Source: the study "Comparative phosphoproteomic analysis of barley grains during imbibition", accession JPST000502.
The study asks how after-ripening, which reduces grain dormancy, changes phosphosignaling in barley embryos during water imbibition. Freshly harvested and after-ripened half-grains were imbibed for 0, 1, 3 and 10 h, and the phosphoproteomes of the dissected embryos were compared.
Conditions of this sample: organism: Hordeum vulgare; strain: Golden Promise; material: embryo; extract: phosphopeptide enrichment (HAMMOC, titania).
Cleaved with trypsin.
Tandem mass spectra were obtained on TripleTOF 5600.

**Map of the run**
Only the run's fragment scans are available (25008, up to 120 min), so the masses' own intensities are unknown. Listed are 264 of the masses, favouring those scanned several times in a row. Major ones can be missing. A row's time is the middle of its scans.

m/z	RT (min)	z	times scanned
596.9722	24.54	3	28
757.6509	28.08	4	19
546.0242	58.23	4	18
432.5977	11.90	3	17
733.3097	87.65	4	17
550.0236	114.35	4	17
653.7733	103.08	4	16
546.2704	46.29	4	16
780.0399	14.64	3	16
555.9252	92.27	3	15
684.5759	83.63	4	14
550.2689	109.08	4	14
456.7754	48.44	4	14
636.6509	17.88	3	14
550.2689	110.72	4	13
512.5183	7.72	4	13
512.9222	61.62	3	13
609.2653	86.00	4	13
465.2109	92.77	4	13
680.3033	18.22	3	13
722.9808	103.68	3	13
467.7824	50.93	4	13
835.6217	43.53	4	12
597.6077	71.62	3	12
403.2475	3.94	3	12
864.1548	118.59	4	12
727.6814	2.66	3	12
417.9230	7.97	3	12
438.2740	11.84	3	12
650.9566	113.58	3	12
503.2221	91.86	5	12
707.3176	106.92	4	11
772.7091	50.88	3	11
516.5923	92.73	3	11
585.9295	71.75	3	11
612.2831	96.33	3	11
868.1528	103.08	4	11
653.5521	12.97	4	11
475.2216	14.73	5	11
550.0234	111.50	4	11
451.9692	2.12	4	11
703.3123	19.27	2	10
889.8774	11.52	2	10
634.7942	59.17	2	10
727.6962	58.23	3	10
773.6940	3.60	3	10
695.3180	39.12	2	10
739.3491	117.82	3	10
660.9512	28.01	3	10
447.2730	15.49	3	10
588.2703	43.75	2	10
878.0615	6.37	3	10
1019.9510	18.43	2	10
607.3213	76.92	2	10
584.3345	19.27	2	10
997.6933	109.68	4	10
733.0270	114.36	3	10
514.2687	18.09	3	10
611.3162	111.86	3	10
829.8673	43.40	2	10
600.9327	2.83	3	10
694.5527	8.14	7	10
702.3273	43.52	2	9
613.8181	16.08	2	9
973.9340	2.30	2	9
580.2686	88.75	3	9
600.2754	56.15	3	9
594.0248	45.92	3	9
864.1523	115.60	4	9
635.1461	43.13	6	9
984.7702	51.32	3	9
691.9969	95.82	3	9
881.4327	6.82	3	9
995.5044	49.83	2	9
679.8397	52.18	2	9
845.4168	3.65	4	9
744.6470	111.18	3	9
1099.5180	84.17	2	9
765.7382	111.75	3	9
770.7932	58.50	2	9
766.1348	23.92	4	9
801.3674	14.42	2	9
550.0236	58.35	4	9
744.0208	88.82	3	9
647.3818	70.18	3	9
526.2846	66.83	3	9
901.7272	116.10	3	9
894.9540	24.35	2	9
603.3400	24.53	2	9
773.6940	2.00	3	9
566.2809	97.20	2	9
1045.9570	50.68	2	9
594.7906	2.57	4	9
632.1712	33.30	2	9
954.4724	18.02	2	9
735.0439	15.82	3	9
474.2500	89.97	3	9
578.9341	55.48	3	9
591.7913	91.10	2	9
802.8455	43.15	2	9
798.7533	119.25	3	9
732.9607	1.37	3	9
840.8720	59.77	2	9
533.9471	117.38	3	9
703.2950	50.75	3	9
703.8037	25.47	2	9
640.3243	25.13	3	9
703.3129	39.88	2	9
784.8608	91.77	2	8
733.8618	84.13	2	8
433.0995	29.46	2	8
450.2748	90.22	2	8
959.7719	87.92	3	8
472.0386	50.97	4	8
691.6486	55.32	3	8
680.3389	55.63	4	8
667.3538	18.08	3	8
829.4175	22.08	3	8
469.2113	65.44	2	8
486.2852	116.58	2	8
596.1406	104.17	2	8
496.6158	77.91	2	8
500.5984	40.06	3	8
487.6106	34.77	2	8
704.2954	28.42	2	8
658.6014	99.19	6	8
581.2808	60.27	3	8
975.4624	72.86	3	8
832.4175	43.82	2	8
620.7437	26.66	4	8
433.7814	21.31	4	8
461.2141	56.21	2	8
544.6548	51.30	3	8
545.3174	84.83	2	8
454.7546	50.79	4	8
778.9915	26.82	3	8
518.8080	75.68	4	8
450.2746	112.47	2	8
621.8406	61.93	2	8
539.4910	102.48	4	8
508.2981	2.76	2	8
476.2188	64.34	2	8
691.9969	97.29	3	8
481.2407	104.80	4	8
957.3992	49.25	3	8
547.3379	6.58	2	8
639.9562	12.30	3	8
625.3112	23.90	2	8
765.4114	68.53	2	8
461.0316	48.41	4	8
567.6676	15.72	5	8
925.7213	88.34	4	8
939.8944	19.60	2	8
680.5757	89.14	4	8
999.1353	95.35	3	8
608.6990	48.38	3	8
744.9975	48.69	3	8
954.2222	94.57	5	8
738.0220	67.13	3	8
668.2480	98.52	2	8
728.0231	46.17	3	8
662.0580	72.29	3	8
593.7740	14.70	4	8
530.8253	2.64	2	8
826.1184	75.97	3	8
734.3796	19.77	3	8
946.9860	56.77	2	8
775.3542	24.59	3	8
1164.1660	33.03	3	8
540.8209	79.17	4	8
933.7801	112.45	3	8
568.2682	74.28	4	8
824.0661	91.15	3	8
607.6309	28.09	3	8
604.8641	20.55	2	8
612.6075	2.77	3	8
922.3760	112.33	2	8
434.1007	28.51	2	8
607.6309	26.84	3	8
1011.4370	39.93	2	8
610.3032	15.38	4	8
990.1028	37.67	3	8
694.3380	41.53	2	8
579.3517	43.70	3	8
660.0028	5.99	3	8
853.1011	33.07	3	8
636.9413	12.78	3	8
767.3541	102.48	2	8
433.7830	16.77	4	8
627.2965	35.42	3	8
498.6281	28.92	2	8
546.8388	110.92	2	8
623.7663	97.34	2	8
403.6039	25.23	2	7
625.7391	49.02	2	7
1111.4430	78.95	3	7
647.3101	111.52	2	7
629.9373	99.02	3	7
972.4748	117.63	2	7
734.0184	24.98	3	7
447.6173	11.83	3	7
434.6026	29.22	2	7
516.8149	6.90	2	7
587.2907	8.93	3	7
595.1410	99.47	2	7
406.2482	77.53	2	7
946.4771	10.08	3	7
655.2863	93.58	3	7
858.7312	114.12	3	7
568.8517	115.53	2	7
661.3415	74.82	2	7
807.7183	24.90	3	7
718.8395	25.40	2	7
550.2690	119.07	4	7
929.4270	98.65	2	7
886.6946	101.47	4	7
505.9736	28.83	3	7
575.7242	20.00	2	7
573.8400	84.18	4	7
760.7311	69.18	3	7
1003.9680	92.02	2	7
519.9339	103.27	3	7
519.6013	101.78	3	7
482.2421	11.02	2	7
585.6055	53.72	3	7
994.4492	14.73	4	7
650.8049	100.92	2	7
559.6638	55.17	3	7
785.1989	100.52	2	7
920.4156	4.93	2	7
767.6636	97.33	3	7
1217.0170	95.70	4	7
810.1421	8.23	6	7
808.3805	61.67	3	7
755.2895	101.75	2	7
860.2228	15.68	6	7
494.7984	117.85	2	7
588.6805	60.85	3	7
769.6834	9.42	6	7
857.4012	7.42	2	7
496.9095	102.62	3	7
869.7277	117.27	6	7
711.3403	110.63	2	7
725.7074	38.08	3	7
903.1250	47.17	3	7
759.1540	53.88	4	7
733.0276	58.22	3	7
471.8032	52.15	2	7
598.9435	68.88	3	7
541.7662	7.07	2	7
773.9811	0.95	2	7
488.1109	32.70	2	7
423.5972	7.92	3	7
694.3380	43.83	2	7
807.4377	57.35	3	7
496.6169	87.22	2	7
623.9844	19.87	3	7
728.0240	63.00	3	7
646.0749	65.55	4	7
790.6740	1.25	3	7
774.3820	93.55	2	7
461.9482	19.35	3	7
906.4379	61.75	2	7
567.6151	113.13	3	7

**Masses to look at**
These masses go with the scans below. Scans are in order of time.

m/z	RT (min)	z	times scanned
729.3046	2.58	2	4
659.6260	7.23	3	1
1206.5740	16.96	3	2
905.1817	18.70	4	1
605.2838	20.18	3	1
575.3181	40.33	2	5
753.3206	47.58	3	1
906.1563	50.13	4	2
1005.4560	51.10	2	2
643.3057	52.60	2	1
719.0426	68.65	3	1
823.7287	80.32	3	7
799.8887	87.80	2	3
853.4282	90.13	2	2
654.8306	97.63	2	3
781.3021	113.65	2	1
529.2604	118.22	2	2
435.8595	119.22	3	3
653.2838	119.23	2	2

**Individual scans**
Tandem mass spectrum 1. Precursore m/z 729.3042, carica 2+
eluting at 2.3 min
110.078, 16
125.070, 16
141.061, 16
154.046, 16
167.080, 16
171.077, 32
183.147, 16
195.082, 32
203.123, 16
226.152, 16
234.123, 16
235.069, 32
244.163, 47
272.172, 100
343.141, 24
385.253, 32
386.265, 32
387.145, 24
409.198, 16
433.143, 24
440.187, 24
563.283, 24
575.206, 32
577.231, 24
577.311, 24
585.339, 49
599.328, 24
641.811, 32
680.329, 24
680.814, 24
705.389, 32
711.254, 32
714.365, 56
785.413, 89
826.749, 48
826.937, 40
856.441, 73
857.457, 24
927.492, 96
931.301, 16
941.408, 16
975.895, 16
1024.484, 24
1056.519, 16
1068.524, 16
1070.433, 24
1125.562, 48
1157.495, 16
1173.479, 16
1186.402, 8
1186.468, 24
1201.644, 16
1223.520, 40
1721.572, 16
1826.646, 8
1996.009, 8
Ion assignments: y2 272.172; y9 927.492; y7 785.413; y8 856.441; y6 714.365; y5 585.339; y11-H3PO4 1125.562; y11 1223.520; b2-CH4SO 171.077; b2 235.069; y3 385.253; b6-H3PO4 575.206; b4-H3PO4 433.143; y11-H3PO4++ 563.283; y10 1056.519; b11 1186.402
Top candidate: SM(+15.99)S(+79.97)EAAAEAELPR
Probability correct: 99%
Alternatives: none found

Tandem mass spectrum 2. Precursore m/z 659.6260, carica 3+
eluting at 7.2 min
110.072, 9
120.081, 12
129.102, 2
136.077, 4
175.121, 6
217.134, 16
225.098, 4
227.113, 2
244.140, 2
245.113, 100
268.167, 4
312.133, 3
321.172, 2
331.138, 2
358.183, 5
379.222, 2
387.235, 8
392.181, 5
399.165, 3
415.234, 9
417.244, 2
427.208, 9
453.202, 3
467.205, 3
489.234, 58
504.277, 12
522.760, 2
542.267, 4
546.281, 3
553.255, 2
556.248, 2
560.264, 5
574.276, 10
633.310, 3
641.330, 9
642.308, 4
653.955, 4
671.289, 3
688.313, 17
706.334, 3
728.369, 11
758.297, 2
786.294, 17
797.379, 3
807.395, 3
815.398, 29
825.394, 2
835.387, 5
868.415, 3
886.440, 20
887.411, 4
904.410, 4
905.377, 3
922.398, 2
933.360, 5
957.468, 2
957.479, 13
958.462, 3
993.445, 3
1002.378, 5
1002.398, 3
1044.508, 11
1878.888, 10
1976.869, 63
Ion assignments: p 1976.869; y7 815.398; y8 886.440; b6-H3PO4 688.313; b6 786.294; y9 957.479; Imm-F 120.081; y4 504.277; y10 1044.508; y6 728.369; b5-H3PO4 574.276; Imm-H 110.072; y5 641.330; b4-H3PO4 427.208; y1 175.121; b8-H2O 1002.378; b3 358.183; b7-H3PO4 835.387; b7 933.360; p-NH3+++ 653.955; b9-H3PO4 993.445; int SSH 312.133; int SSHS 399.165; y5++ 321.172; y3 417.244; b2-NH3 227.113; b2 244.140; a6 758.297; y10++ 522.760
Top candidate: RSNS(+79.97)FNFSAASSHSIER
Probability correct: 99%
Alternatives: none found

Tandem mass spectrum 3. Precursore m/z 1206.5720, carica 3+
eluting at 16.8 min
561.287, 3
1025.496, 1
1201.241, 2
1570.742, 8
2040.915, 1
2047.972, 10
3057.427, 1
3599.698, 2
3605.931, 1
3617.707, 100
Ion assignments: p 3617.707; b21 2047.972; y16 1570.742; y5 561.287; b32 3057.427
Top candidate: HGTAHTGPHGHHRPAAAAPADPAYTGTGAGAYPTTDK
Probability correct: 60%
Alternatives: none found

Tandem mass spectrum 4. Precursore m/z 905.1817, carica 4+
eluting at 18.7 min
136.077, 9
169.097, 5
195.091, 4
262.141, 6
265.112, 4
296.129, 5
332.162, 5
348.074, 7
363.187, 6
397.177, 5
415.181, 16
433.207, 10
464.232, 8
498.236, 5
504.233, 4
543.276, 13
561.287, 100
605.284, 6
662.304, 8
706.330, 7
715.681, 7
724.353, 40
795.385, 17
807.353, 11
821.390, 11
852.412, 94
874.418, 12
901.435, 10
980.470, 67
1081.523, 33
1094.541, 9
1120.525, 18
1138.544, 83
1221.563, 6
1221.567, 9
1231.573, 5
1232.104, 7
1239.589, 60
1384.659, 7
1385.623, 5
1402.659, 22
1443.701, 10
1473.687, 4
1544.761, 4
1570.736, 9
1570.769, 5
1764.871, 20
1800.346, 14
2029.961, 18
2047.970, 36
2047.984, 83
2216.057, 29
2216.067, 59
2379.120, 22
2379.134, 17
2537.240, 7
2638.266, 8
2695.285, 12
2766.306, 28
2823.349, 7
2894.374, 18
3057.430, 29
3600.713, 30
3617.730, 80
Ion assignments: y5 561.287; y8 852.412; y12 1138.544; p 3617.730; y10 980.470; y13 1239.589; y6 724.353; b21 2047.970; y11 1081.523; b32 3057.430; b23 2216.057; b29 2766.306; b24 2379.120; y14 1402.659; b18 1764.871; b21-H2O 2029.961; b31 2894.374; y12-H2O 1120.525; y7 795.385; int PTTD 415.181; y5-H2O 543.276; b18-NH3++ 874.418; b28 2695.285; int PAYT 433.207; y16 1570.736; y13-H2O 1221.567; Imm-Y 136.077; y4 464.232; b7 662.304; b27 2638.266; b22+++ 715.681; b26 2537.240; y14-H2O 1384.659; y6-H2O 706.330; b30 2823.349; y2 262.141; y3 363.187; b6 605.284; b25-H2O++ 1231.573; int PA 169.097; int PAY 332.162; y14-NH3 1385.623; b5 504.233; y15 1473.687; b2 195.091
Top candidate: HGTAHTGPHGHHRPAAAAPADPAYTGTGAGAYPTTDK
Probability correct: 99%
Alternatives: none found

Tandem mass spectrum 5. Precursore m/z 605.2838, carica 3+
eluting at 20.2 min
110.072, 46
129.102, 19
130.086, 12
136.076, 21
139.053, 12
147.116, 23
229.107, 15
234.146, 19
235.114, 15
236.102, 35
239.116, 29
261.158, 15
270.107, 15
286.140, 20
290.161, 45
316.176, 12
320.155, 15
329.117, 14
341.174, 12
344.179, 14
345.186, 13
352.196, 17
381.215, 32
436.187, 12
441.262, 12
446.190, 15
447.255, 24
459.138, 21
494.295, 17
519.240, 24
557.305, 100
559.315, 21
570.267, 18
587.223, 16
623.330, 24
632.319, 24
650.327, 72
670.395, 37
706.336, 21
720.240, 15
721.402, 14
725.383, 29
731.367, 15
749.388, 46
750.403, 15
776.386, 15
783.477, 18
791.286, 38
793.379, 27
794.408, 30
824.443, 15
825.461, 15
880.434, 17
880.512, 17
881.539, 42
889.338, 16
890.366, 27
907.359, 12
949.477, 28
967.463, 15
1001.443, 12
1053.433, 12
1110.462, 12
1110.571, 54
Ion assignments: b7 650.327; Imm-H 110.072; b8 749.388; y3 381.215; y7-NH3 794.408; b2 239.116; y5 623.330; b7-H2O 632.319; y2 234.146; y1-H2O 129.102; b3 352.196; y4 494.295; y8-H3PO4 880.434; y9-H3PO4 967.463; int TEL 344.179; a8 721.402; y1-NH3 130.086
Top candidate: HTLPSGGVSS(+79.97)STELFSK
Probability correct: 60%
Alternatives: HTLPSGGVSSS(+79.97)TELFSK, 25%; HTLPSGGVS(+79.97)SSTELFSK, 5%
The site of the modification is ambiguous.

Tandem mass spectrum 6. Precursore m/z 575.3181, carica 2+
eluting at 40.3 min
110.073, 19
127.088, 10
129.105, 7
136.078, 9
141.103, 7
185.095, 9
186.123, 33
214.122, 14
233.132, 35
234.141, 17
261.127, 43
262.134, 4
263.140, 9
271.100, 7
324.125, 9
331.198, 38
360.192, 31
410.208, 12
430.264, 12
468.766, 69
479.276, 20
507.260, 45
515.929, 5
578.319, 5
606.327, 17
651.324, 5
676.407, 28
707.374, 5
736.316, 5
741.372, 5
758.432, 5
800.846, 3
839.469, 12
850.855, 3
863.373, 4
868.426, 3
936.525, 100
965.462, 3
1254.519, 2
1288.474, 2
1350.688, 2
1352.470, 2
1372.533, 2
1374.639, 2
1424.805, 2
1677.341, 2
Ion assignments: y8 936.525; y8++ 468.766; int PYVF 507.260; int PY 261.127; y3 331.198; int PY-CO 233.132; a2 186.123; int VPY 360.192; y6 676.407; y2 234.141; b2 214.122; y7 839.469; int YVF 410.208; y4 430.264; Imm-Y 136.078; int YV 263.140
Top candidate: NVPYVFVPSK
Probability correct: 99%
Alternatives: none found

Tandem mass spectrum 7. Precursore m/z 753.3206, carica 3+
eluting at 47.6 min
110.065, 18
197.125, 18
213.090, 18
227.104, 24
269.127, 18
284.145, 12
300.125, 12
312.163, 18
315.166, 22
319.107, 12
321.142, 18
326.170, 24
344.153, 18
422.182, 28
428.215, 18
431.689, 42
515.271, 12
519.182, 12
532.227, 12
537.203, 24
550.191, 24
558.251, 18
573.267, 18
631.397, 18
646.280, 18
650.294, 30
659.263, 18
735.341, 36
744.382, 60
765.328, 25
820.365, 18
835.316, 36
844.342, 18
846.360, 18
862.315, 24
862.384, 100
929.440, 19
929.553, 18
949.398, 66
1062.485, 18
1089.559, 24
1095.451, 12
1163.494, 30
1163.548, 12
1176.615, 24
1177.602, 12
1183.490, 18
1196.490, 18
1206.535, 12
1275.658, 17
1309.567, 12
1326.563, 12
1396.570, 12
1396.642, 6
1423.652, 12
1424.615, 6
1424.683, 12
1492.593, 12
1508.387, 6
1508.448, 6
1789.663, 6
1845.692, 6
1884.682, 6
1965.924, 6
Ion assignments: y7 862.384; y8 949.398; y7++ 431.689; b5 835.316; y5 650.294; y3 422.182; y6 765.328; int PDI 326.170; y4 537.203; y10-H2O++ 573.267; y9 1062.485; b8 1196.490; y10 1163.548; b9 1309.567; b10 1396.570; y12 1423.652
Top candidate: C(+305.07)NVNVPYTISPDIDC(+57.02)SR
Probability correct: 85%
Alternatives: none found

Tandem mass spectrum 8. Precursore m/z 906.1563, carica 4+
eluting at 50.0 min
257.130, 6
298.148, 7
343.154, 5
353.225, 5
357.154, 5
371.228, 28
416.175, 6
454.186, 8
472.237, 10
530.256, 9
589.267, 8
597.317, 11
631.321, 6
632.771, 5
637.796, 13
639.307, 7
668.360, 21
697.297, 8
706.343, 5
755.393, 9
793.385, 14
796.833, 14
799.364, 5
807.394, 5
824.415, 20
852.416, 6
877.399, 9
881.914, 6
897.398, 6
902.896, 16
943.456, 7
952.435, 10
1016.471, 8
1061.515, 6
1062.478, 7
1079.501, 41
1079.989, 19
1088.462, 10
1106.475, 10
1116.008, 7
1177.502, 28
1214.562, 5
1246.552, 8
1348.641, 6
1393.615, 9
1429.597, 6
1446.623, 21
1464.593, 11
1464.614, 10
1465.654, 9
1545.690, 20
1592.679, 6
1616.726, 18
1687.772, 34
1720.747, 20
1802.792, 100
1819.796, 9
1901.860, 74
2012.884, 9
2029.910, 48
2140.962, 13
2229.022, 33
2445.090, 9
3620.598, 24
Ion assignments: y16 1802.792; y17 1901.860; y18 2029.910; y19++ 1079.501; y15 1687.772; y20 2229.022; b3 371.228; b11 1177.502; y12 1446.623; b6 668.360; b8-H3PO4 824.415; b16 1720.747; y13 1545.690; b21-NH3++ 1079.989; y14 1616.726; b15++ 796.833; y10++ 637.796; y19-NH3 2140.962; b5 597.317; b14 1464.614; b10 1106.475; b10-H2O 1088.462; y7++ 472.237; b17 1819.796; b7 755.393; y22 2445.090; b13 1393.615; y18-NH3 2012.884; b13++ 697.297; b12-H2O 1246.552; b11++ 589.267; y7 943.456; int SEAQ 416.175; y12-NH3 1429.597; b15 1592.679; b3-H2O 353.225; b12++ 632.771
Top candidate: KIEPEASS(+79.97)PSASEAQQVDAAVGDTDDNRYTSFR
Probability correct: 95%
Alternatives: none found

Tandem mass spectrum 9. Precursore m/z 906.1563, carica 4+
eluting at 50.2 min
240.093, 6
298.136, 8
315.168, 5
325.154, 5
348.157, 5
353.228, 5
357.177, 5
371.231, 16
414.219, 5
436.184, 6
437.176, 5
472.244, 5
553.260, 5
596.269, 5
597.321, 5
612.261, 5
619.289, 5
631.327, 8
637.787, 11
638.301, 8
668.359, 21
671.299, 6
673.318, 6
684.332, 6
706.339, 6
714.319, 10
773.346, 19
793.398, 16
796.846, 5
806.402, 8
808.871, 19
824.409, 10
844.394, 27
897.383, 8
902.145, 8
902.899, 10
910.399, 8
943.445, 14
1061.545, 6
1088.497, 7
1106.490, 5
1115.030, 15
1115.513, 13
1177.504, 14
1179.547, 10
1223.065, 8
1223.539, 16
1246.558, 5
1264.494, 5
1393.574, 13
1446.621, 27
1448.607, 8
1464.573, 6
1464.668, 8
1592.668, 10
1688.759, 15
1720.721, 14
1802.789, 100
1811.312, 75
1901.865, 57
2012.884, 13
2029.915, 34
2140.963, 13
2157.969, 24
Same precursor as scan 8 and at about the same time. The peaks in common include that scan's b15++, b16, y7++, y10++, y12, y16, y17 and y18.
Ion assignments: y16 1802.789; y17 1901.865; y18 2029.915; y15++ 844.394; y12 1446.621; y19 2157.969; b6 668.359; y14++ 808.871; y13++ 773.346; b3 371.231; y20++ 1115.030; b16 1720.721; b11 1177.504; y18-NH3 2012.884; b13 1393.574; y19-NH3 2140.963; y10++ 637.787; b8-H3PO4 824.409; b15 1592.668; y21++ 1179.547; b17++ 910.399; y22++ 1223.065; int PEA 298.136; b21++ 1088.497; y5 673.318; b15++ 796.846; b10 1106.490; y7++ 472.244; y7+++ 315.168; int VDAA 357.177; b5 597.321; b12-H2O 1246.558
Top candidate: KIEPEASS(+79.97)PSASEAQQVDAAVGDTDDNRYTSFR
Probability correct: 70%
Alternatives: KIEPEAS(+79.97)SPSASEAQQVDAAVGDTDDNRYTSFR, 25%; KIEPEASSPS(+79.97)ASEAQQVDAAVGDTDDNRYTSFR, 5%
The site of the modification is ambiguous.

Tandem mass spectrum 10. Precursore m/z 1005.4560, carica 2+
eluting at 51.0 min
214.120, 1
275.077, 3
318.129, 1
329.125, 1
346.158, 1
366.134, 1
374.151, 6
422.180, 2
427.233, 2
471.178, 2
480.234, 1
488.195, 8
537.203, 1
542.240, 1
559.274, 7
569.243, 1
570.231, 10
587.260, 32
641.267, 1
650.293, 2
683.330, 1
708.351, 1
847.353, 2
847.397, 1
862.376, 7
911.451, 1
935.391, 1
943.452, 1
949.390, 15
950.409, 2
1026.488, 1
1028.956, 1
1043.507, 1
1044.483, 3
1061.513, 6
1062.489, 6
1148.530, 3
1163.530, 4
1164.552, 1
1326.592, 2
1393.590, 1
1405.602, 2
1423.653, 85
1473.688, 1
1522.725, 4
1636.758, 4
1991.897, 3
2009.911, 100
Against scan 7, the neutral mass is about 248.04 Da lighter. The peaks in common include that scan's y3, y4, y5, y7, y8, y9, y10 and y12. Shifted by that mass: scan 7's b5 to 587.260, b9 to 1061.513, b10 to 1148.530.
Ion assignments: p 2009.911; y12 1423.653; b5 587.260; y8 949.390; b5-NH3 570.231; b4 488.195; y7 862.376; b9 1061.513; y9 1062.489; b3 374.151; y10 1163.530; y13 1522.725; y14 1636.758; b10 1148.530; b9-NH3 1044.483; b2 275.077; y5 650.293; y3 422.180; y11 1326.592; y4 537.203; a3 346.158; b9-H2O 1043.507; int NV 214.120; b5-H2O 569.243; b13 1473.688
Top candidate: C(+57.02)NVNVPYTISPDIDC(+57.02)SR
Probability correct: 99%
Alternatives: none found

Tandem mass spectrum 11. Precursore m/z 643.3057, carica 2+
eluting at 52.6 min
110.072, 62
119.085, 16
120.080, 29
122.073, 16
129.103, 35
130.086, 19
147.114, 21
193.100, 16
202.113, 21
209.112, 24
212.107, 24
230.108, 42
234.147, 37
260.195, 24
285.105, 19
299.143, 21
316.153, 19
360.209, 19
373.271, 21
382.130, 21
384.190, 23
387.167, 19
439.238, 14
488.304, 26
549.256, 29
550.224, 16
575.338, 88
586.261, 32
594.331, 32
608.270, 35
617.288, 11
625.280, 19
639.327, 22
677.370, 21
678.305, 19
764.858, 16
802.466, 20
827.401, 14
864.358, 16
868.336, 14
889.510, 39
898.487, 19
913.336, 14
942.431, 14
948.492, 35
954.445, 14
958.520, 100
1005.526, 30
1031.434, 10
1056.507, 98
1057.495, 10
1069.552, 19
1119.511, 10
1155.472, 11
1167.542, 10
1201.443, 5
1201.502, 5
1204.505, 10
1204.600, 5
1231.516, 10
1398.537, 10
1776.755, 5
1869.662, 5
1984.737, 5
Ion assignments: y9-H3PO4 958.520; y9 1056.507; y5 575.338; y8 889.510; y1-H2O 129.103; y4 488.304; b2-H2O 212.107; y2 260.195; y1 147.114; y7 802.466; y1-NH3 130.086; int LSD 316.153; b8 913.336; y10-NH3 1167.542
Top candidate: TQS(+79.97)SNLSDILK
Probability correct: 90%
Alternatives: TQSS(+79.97)NLSDILK, 10%
The site of the modification is ambiguous.

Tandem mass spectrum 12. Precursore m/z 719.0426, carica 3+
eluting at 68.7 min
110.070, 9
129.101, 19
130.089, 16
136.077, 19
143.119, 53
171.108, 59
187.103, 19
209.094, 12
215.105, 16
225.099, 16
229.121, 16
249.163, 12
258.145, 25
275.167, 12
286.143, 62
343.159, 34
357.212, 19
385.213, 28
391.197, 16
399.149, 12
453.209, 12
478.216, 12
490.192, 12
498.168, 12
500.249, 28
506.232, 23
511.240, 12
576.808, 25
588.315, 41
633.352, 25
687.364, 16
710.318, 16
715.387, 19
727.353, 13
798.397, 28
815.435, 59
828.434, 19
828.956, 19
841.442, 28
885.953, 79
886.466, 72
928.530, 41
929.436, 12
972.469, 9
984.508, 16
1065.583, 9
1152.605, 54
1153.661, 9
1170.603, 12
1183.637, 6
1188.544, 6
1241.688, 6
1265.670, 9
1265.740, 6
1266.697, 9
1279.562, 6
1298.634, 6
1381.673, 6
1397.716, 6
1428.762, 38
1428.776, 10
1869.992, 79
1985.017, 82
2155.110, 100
Ion assignments: p 2155.110; y17 1985.017; y15++ 885.953; y16 1869.992; b3 286.143; y7 815.435; y10 1152.605; a2 143.119; y8 928.530; y5 588.315; y12 1428.762; int DNL 343.159; b4 385.213; y7-NH3 798.397; b15++ 841.442; a3 258.145; y10++ 576.808; y11++ 633.352; y14++ 828.434; y1-H2O 129.101; Imm-Y 136.077; a4 357.212; y17-NH3++ 984.508; int DV 215.105; int SH 225.099; y4-NH3++ 229.121; int NLY 391.197; b7 727.353; y2 275.167; Imm-H 110.070; y9 1065.583
Top candidate: GLDVDNLYISHIQVNQAQK
Probability correct: 99%
Alternatives: none found

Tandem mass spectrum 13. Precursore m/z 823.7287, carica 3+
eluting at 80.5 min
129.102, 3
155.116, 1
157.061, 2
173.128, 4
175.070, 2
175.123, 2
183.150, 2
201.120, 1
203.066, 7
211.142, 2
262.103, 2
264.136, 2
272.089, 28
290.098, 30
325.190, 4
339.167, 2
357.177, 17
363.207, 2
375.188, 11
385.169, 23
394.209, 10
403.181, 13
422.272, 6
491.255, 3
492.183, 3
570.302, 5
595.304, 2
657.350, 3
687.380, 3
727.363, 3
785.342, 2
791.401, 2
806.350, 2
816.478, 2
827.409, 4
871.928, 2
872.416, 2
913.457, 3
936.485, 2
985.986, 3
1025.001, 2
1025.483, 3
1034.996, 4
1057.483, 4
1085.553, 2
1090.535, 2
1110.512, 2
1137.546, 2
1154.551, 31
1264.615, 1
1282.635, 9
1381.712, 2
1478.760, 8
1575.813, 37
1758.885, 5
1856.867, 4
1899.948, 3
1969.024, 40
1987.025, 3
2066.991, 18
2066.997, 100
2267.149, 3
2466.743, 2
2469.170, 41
Ion assignments: y17 2066.997; p 2469.170; y17-H3PO4 1969.024; y13 1575.813; y9 1154.551; b3 290.098; b3-H2O 272.089; b4-H2O 385.169; b4 403.181; a4 375.188; y10 1282.635; y12 1478.760; b2 203.066; y4 570.302; y15-H3PO4 1758.885; y6 827.409; int PLN 325.190; y15 1856.867; y8 1057.483; int PLNS(+79.97) 492.183; b7 727.363; y19 2267.149; y17-NH3++ 1025.483; int IP-CO 183.150; a3 262.103; y18++ 1090.535; int IP 211.142; a2 175.070; b6-H2O 595.304; y17-H2O++ 1025.001; y16-H3PO4++ 936.485; y11 1381.712; y10-H2O 1264.615
Top candidate: SDSIPLNS(+79.97)PPVKPTEQEFFTR
Probability correct: 99%
Alternatives: none found

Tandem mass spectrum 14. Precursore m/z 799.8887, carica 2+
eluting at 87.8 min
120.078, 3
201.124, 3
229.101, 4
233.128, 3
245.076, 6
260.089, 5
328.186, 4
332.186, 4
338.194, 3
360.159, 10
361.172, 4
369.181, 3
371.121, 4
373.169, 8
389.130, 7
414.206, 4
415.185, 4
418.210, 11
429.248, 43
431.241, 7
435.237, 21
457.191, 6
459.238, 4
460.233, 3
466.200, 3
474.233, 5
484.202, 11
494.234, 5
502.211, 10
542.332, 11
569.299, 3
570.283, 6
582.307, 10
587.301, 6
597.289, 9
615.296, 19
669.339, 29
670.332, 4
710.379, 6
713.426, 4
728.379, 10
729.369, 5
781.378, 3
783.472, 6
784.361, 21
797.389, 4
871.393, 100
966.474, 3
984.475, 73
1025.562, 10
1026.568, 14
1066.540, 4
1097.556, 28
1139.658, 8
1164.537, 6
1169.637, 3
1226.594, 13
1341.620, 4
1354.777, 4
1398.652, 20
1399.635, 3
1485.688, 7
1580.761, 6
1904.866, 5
Ion assignments: y7 871.393; y8 984.475; y5 669.339; y9 1097.556; y3 435.237; y6 784.361; y12 1398.652; b6 615.296; y10 1226.594; y3-NH3 418.210; b5-H2O 484.202; y4 582.307; b7 728.379; b5 502.211; b6-H2O 597.289; b4 373.169; int SGDE 389.130; y13 1485.688; a6 587.301; b11 1164.537; int DE 245.076; b7-H2O 710.379; int SGD 260.089; y11 1341.620; b8-H2O 797.389; Imm-F 120.078; b2 201.124; y8-H2O 966.474
Top candidate: LSGDELLSDSFPYR
Probability correct: 99%
Alternatives: none found

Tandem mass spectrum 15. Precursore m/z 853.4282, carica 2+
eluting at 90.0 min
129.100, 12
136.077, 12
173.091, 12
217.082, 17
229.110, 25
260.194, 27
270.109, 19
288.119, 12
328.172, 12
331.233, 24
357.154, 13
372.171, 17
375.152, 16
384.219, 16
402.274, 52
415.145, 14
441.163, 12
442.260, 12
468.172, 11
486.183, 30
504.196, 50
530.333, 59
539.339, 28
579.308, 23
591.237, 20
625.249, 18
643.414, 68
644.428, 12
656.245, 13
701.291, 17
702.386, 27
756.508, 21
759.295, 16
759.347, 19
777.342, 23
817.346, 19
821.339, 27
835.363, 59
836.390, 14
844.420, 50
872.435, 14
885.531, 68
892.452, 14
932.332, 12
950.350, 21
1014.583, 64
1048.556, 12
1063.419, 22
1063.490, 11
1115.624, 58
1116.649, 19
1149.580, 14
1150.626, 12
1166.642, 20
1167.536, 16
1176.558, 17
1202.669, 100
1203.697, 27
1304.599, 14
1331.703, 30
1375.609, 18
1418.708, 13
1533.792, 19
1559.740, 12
Ion assignments: y11 1202.669; y8 885.531; y6 643.414; y9 1014.583; y5 530.333; y10 1115.624; y4 402.274; b5 504.196; p-H2O++ 844.420; y12 1331.703; b5-H2O 486.183; y2 260.194; y3 331.233; y7 756.508; b9 950.350; b3-H2O 270.109; y14 1533.792; b13 1375.609; int TD 217.082; b4 375.152; b12 1304.599; b2 173.091; b3 288.119; b9-H2O 932.332; b15 1559.740
Top candidate: ATDSESTEEILQAALK
Probability correct: 99%
Alternatives: none found

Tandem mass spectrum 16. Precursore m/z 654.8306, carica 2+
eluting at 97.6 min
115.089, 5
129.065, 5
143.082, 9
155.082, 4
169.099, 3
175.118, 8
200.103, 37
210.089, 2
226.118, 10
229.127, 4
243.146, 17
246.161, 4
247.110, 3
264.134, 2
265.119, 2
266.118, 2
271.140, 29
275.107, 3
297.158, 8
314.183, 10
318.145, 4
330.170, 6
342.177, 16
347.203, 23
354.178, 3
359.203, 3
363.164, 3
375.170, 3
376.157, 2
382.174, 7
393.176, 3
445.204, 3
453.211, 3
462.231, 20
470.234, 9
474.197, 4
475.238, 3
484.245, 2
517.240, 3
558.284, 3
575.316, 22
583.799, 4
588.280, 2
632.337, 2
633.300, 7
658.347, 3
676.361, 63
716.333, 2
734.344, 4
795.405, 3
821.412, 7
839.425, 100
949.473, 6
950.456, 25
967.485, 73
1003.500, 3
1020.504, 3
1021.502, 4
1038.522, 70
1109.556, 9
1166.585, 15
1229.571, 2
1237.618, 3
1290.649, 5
Ion assignments: y7 839.425; y8 967.485; y9 1038.522; y6 676.361; b3 200.103; b4 271.140; y8-NH3 950.456; y3 347.203; y5 575.316; y4 462.231; a4 243.146; b5 342.177; y11 1166.585; a5 314.183; b6 470.234; b2 143.082; y10 1109.556; y1 175.118; y7-H2O 821.412; b7 633.300; y8-H2O 949.473; y6-NH3++ 330.170; int AG 129.065; y11++ 583.799; y9-NH3 1021.502; y2-NH3 229.127; b8 734.344; b6-NH3 453.211; y12 1237.618; int AQY 363.164; y8-H2O++ 475.238; y5-NH3 558.284; int YT-H2O 247.110; y4-NH3 445.204; int QYT 393.176; y6-H2O 658.347; y9-H2O 1020.504; y8++ 484.245; b8-H2O 716.333; int YT 265.119
Top candidate: AAGAAQYTIDTAR
Probability correct: 99%
Alternatives: none found

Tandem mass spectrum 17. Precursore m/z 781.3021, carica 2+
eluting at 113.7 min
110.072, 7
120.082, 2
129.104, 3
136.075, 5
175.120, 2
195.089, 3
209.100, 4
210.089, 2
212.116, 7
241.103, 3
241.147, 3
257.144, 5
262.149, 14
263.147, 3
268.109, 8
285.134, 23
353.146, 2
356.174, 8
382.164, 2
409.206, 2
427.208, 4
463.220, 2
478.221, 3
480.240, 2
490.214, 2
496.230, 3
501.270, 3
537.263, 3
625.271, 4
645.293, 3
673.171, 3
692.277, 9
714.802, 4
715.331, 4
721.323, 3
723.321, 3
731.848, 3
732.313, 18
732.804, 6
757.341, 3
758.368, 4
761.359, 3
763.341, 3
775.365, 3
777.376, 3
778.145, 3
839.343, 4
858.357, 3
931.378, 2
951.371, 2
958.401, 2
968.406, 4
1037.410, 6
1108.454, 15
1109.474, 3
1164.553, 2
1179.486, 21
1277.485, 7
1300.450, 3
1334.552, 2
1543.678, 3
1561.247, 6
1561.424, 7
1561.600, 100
Ion assignments: p 1561.600; b2 285.134; y11-H3PO4 1179.486; p-H3PO4++ 732.313; y10-H3PO4 1108.454; y2 262.149; y6 692.277; b3 356.174; y11 1277.485; Imm-H 110.072; y9-H3PO4 1037.410; a2 257.144; y8 968.406; b6-H3PO4 625.271; y7 839.343; b4 427.208; b11 1300.450; b5-H3PO4 496.230; Imm-F 120.082; y1 175.120; b4-H2O 409.206; b9-H3PO4 958.401; y8-NH3 951.371
Top candidate: FHAAS(+79.97)EFGEEDSR
Probability correct: 99%
Alternatives: none found

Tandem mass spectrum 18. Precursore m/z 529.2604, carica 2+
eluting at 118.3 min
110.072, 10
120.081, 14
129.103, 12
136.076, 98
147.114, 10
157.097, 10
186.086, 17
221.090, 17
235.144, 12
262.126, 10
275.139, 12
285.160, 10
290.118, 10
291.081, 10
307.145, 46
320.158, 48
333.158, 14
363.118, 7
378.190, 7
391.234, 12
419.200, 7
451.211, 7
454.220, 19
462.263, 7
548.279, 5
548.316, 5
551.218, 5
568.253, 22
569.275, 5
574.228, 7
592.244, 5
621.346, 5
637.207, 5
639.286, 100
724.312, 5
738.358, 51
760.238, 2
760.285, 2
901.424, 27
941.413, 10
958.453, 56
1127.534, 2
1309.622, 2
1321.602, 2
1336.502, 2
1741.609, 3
Ion assignments: y5 639.286; Imm-Y 136.076; y8 958.453; y6 738.358; b3 320.158; y2 307.145; y7 901.424; y4 568.253; y3 454.220; int AN 186.086; int GY 221.090; Imm-F 120.081; int ANF 333.158; a2 129.103; y1 147.114; b2 157.097; y2-NH3 290.118; y8-NH3 941.413; y7++ 451.211; y4-NH3 551.218
Top candidate: VGYVANFC(+57.02)K
Probability correct: 99%
Alternatives: none found

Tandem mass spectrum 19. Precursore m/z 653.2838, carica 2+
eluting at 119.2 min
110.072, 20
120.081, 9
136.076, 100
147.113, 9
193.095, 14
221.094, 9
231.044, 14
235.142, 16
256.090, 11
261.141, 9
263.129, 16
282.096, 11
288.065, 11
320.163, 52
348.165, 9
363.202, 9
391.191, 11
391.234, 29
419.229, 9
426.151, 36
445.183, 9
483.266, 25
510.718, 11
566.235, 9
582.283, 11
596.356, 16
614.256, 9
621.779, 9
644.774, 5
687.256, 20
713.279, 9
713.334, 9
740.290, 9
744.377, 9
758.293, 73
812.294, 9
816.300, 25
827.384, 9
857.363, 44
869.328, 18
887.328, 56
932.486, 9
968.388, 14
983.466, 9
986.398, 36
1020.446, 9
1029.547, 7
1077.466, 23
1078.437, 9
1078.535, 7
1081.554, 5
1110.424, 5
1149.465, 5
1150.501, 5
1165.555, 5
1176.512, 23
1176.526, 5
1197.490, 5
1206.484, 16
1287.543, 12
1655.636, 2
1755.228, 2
Against scan 18, the neutral mass is about 248.05 Da heavier. Shared peaks include that scan's b3 and y1. Moved by the same mass: that scan's y4 to 816.300, y5 to 887.328, y6 to 986.398, y7 to 1149.465, y8 to 1206.484.
Ion assignments: Imm-Y 136.076; y5 887.328; b3 320.163; y6 986.398; a4 391.234; y4 816.300; y8 1206.484; b4 419.229; Imm-F 120.081; y1 147.113; p-NH3++ 644.774; y7 1149.465
Top candidate: VGYVANFC(+305.07)K
Probability correct: 85%
Alternatives: none found

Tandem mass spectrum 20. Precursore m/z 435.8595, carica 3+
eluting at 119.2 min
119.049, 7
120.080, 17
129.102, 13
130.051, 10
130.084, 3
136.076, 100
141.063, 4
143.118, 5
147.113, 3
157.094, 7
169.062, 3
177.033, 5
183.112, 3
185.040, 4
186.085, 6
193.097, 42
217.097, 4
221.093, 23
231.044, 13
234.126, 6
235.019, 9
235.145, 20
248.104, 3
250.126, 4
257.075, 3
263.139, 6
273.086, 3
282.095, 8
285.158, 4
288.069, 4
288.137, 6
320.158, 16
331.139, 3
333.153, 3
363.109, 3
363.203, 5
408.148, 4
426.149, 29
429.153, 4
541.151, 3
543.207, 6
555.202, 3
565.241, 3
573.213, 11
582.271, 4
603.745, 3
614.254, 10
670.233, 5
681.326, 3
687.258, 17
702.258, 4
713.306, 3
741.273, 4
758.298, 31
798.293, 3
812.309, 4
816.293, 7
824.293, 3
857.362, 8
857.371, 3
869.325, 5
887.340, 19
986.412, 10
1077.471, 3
The same neutral mass as scan 19, in a different charge state and at about the same time. Shared peaks include that scan's b3, y1, y4, y5 and y6.
Ion assignments: Imm-Y 136.076; y5 887.340; Imm-F 120.080; b3 320.158; a2 129.102; y6 986.412; y4 816.293; b2 157.094; y3 702.258; int ANF 333.153; y1 147.113; y1-NH3 130.084; y4-H2O 798.293; y8++ 603.745
Top candidate: VGYVANFC(+305.07)K
Probability correct: 80%
Alternatives: none found

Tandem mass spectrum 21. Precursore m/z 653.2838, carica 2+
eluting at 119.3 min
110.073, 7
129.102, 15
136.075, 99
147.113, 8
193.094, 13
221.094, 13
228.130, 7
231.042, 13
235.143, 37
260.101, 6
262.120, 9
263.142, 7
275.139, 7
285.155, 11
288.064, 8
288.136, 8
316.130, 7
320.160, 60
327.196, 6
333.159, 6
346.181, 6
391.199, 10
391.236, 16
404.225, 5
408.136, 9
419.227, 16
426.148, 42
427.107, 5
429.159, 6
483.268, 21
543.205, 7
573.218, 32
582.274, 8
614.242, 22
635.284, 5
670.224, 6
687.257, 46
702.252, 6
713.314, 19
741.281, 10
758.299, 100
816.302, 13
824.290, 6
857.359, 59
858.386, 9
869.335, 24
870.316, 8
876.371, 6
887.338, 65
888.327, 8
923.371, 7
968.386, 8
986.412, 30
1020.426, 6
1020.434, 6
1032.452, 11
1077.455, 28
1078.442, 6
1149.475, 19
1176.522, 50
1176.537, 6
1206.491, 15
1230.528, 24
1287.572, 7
Same precursor as scan 19 and at about the same time. Recurring here: scan 19's b3, b4, y1, y4, y5, y6, y7 and y8.
Ion assignments: Imm-Y 136.075; y5 887.338; b3 320.160; y6 986.412; y7 1149.475; a4 391.236; b4 419.227; y8 1206.491; a2 129.102; y4 816.302; int VAN 285.155; int GYVA 391.199; y1 147.113; y5-NH3 870.316; y3 702.252
Top candidate: VGYVANFC(+305.07)K
Probability correct: 90%
Alternatives: none found

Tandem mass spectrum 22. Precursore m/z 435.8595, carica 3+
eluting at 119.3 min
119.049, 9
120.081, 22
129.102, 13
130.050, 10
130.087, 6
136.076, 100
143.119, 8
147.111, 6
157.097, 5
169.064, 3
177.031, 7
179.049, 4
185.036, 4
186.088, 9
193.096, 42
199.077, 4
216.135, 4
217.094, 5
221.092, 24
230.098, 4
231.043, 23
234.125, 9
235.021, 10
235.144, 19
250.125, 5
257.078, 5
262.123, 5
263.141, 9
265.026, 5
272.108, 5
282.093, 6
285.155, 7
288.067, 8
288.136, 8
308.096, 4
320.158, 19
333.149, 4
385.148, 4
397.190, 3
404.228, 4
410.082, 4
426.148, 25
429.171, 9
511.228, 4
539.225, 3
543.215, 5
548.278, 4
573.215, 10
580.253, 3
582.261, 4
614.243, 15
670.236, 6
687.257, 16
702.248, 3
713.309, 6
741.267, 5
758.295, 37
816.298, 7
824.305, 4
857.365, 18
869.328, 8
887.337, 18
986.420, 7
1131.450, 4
Ion assignments: Imm-Y 136.076; Imm-F 120.081; b3 320.158; y5 887.337; a2 129.102; y4 816.298; y6 986.420; int VAN 285.155; y1-NH3 130.087; y1 147.111; b2 157.097; y3 702.248
Top candidate: VGYVANFC(+305.07)K
Probability correct: 40%
Alternatives: none found

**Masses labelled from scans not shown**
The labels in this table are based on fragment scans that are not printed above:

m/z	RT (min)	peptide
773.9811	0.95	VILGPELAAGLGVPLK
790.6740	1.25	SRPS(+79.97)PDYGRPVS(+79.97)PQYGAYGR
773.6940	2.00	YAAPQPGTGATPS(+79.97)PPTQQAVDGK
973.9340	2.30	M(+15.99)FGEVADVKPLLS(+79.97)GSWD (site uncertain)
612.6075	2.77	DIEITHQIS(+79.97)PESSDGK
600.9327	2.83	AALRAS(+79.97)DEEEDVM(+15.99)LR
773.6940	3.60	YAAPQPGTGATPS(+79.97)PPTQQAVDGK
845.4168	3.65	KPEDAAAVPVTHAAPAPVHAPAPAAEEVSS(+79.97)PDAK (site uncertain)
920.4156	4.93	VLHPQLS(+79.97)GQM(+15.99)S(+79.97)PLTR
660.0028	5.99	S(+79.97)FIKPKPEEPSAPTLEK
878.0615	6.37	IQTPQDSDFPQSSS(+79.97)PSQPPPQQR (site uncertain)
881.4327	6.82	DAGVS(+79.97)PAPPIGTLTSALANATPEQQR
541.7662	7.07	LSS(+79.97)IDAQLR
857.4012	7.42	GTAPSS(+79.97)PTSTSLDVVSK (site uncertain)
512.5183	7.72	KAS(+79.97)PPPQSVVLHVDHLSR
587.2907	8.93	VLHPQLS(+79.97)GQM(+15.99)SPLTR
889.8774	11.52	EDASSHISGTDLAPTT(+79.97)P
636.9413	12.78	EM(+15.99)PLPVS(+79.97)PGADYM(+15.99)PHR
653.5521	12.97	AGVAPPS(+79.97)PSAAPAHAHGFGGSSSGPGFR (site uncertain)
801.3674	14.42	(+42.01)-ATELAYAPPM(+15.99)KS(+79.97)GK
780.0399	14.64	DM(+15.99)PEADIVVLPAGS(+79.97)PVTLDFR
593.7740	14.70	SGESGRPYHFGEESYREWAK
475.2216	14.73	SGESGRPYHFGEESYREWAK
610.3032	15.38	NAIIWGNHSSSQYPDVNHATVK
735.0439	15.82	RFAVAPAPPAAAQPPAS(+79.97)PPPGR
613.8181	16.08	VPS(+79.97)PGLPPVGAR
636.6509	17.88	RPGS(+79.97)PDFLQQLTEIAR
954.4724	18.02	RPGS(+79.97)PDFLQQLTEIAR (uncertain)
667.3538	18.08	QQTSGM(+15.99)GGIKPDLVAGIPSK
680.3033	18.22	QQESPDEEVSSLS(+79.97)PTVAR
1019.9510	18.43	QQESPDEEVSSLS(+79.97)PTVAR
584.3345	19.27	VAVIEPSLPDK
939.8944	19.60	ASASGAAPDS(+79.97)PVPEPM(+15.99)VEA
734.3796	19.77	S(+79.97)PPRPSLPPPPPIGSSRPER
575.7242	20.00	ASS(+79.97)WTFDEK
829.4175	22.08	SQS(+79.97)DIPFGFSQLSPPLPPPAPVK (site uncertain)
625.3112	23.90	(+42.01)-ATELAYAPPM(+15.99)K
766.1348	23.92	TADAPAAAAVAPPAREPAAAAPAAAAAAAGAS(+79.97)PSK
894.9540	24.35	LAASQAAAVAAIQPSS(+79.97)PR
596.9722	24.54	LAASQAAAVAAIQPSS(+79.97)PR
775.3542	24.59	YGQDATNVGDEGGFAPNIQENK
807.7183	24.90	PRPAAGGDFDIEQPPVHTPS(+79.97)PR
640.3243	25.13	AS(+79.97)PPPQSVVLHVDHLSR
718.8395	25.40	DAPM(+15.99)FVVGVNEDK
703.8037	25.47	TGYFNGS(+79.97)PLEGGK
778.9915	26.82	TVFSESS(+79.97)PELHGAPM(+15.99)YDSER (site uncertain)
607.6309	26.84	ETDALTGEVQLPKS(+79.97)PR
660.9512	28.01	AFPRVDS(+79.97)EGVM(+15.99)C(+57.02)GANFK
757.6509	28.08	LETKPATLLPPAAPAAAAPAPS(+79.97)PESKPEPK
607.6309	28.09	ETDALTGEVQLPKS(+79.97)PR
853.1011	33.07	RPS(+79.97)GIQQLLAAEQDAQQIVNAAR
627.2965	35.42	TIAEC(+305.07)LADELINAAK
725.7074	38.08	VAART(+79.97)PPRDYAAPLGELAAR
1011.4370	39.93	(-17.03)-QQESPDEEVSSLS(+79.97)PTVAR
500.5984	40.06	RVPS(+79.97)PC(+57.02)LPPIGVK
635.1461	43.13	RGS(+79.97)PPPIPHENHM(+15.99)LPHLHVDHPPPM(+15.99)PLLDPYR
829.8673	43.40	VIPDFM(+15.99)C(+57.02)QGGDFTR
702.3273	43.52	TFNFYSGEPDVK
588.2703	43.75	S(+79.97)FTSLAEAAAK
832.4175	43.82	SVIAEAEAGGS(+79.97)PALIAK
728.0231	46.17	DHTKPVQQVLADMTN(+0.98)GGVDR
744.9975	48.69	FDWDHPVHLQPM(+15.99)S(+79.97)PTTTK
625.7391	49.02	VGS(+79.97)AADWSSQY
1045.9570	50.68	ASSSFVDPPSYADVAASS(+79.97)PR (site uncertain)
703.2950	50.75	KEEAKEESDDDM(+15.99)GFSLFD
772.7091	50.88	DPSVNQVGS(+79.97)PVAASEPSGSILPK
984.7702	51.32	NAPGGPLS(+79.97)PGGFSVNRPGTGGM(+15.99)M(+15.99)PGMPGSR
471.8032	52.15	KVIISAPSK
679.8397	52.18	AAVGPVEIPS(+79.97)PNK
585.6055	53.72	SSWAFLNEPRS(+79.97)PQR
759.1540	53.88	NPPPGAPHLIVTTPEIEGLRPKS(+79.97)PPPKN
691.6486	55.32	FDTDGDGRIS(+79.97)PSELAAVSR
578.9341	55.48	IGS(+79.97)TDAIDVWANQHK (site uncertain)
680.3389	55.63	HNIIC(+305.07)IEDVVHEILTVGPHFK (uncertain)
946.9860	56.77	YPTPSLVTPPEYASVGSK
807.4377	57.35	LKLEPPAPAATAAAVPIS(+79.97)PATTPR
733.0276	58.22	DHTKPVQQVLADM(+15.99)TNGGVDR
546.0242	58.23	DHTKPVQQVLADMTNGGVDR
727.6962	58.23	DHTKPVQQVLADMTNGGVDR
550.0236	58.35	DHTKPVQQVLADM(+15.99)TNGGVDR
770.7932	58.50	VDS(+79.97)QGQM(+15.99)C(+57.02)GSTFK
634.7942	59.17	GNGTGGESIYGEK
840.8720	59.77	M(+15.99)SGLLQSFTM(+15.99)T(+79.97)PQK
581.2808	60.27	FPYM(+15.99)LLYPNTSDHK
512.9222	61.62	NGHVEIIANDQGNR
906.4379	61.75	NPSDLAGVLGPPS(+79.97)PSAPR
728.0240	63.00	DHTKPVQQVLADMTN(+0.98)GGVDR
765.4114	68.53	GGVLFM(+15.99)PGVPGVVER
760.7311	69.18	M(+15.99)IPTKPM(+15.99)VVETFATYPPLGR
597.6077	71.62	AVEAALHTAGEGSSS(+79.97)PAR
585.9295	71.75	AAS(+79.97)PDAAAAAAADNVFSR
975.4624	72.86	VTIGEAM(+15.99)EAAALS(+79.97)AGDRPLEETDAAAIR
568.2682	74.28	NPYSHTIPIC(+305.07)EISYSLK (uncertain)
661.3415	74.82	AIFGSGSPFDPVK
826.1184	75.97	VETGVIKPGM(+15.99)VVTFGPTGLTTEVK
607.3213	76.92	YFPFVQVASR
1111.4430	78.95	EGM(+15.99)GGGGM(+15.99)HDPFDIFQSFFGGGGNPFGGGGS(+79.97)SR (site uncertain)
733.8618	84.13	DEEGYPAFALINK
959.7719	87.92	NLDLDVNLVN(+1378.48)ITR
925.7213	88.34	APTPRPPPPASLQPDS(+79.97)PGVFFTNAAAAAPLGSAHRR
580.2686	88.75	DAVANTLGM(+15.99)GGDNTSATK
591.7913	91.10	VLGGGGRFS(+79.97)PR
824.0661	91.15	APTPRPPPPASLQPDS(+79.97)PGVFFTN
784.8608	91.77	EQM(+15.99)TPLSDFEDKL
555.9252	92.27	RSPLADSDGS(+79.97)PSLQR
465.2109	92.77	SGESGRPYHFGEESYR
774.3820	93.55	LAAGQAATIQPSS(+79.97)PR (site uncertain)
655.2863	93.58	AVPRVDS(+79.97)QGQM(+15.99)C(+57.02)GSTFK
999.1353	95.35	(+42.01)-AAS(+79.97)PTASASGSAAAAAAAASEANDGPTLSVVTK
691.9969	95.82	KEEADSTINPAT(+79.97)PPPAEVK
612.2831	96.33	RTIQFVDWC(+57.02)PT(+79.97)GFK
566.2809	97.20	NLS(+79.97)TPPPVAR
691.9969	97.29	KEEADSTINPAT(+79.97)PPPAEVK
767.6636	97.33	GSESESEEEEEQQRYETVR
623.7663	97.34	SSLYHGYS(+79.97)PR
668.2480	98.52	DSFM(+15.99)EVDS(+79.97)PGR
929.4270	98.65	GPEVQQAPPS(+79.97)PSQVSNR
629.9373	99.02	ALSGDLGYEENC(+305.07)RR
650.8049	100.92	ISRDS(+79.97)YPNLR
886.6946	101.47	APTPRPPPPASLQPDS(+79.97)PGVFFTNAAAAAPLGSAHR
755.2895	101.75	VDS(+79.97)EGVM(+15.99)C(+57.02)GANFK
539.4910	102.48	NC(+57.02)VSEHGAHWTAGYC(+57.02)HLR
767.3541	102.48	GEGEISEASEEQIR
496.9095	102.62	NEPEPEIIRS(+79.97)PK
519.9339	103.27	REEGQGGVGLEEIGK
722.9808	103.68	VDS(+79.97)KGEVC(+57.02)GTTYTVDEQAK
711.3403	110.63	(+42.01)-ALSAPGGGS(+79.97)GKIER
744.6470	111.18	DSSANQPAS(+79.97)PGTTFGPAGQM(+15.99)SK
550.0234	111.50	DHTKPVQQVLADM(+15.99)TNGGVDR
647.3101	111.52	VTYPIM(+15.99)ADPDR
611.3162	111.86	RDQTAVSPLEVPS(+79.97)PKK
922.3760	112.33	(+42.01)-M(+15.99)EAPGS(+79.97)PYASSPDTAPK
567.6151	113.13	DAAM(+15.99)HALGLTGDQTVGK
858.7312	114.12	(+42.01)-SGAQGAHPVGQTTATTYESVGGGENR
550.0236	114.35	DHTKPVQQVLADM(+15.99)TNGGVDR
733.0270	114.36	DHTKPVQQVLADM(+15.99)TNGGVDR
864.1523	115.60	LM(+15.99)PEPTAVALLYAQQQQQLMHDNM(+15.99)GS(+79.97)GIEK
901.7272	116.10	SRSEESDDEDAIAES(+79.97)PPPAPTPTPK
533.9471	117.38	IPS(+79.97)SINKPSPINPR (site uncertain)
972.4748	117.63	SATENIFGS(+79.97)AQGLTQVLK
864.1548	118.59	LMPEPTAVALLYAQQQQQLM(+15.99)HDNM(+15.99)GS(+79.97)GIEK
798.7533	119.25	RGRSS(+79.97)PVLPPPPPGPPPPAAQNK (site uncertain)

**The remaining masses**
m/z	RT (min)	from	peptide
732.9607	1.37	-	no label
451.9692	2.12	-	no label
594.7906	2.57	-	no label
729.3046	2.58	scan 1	SM(+15.99)S(+79.97)EAAAEAELPR
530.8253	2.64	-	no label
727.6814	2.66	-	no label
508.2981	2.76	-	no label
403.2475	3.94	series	probably an ethoxylated polymer, one of a series 44.026 Da apart in neutral mass
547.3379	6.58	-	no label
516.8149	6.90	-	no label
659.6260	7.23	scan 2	RSNS(+79.97)FNFSAASSHSIER
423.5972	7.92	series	probably an ethoxylated polymer, one of a series 44.026 Da apart in neutral mass
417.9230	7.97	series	probably an ethoxylated polymer, one of a series 44.026 Da apart in neutral mass
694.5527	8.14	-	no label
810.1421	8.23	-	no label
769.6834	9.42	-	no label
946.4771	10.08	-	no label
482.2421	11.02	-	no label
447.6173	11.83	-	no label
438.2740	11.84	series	probably an ethoxylated polymer, one of a series 44.026 Da apart in neutral mass
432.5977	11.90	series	probably an ethoxylated polymer, one of a series 44.026 Da apart in neutral mass
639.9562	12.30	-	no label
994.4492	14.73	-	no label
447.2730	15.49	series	probably an ethoxylated polymer, one of a series 44.026 Da apart in neutral mass
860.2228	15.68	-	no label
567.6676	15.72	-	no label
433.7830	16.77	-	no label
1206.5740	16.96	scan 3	HGTAHTGPHGHHRPAAAAPADPAYTGTGAGAYPTTDK (uncertain)
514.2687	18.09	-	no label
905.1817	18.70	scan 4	HGTAHTGPHGHHRPAAAAPADPAYTGTGAGAYPTTDK
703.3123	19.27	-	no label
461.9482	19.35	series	probably an ethoxylated polymer, one of a series 44.026 Da apart in neutral mass
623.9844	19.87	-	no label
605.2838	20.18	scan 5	HTLPSGGVSS(+79.97)STELFSK (site uncertain)
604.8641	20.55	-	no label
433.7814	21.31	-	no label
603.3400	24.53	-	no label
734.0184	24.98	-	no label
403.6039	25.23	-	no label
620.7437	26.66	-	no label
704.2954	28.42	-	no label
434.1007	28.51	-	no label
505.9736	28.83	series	probably an ethoxylated polymer, one of a series 44.026 Da apart in neutral mass
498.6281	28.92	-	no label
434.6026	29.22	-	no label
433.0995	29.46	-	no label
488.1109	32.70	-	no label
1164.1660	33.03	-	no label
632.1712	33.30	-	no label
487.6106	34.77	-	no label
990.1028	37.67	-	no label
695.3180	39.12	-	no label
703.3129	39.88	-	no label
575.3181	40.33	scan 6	NVPYVFVPSK
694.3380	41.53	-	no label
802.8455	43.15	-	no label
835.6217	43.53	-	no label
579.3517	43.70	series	probably an ethoxylated polymer, one of a series 44.026 Da apart in neutral mass
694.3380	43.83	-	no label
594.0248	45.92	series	probably an ethoxylated polymer, one of a series 44.026 Da apart in neutral mass
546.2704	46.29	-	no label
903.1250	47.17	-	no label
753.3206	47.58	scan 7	C(+305.07)NVNVPYTISPDIDC(+57.02)SR
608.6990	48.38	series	probably an ethoxylated polymer, one of a series 44.026 Da apart in neutral mass
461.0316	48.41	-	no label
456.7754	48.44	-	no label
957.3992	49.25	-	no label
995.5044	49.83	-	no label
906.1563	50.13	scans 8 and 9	KIEPEASS(+79.97)PSASEAQQVDAAVGDTDDNRYTSFR
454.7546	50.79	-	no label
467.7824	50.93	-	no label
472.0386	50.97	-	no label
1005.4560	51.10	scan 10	C(+57.02)NVNVPYTISPDIDC(+57.02)SR
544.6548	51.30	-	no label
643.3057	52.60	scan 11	TQS(+79.97)SNLSDILK (site uncertain)
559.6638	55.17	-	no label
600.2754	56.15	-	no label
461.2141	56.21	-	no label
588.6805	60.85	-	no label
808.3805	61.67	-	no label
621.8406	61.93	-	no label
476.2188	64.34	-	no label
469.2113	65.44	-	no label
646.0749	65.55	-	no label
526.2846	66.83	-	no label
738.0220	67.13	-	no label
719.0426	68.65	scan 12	GLDVDNLYISHIQVNQAQK
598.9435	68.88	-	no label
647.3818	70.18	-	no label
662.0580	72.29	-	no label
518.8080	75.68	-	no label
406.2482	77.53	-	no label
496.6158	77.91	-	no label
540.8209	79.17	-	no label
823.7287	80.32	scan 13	SDSIPLNS(+79.97)PPVKPTEQEFFTR
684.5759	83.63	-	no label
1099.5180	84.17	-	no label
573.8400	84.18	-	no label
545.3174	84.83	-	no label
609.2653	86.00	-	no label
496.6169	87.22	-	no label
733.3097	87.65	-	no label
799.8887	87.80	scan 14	LSGDELLSDSFPYR
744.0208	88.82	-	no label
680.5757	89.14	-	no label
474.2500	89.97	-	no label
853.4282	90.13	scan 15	ATDSESTEEILQAALK
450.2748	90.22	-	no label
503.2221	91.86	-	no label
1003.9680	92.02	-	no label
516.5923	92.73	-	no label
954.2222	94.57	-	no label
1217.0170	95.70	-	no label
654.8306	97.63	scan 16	AAGAAQYTIDTAR
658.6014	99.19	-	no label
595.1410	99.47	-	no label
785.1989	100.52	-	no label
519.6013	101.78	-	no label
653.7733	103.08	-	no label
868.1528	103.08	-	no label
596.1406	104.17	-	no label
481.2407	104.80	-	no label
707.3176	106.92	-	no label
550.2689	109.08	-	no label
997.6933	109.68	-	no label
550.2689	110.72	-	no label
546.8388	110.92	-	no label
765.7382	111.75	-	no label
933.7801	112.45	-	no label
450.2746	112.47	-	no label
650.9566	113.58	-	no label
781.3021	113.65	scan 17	FHAAS(+79.97)EFGEEDSR
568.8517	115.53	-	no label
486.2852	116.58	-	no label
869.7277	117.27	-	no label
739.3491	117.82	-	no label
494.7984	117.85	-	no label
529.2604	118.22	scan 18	VGYVANFC(+57.02)K
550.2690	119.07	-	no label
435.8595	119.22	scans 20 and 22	VGYVANFC(+305.07)K (uncertain)
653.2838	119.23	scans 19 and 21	VGYVANFC(+305.07)K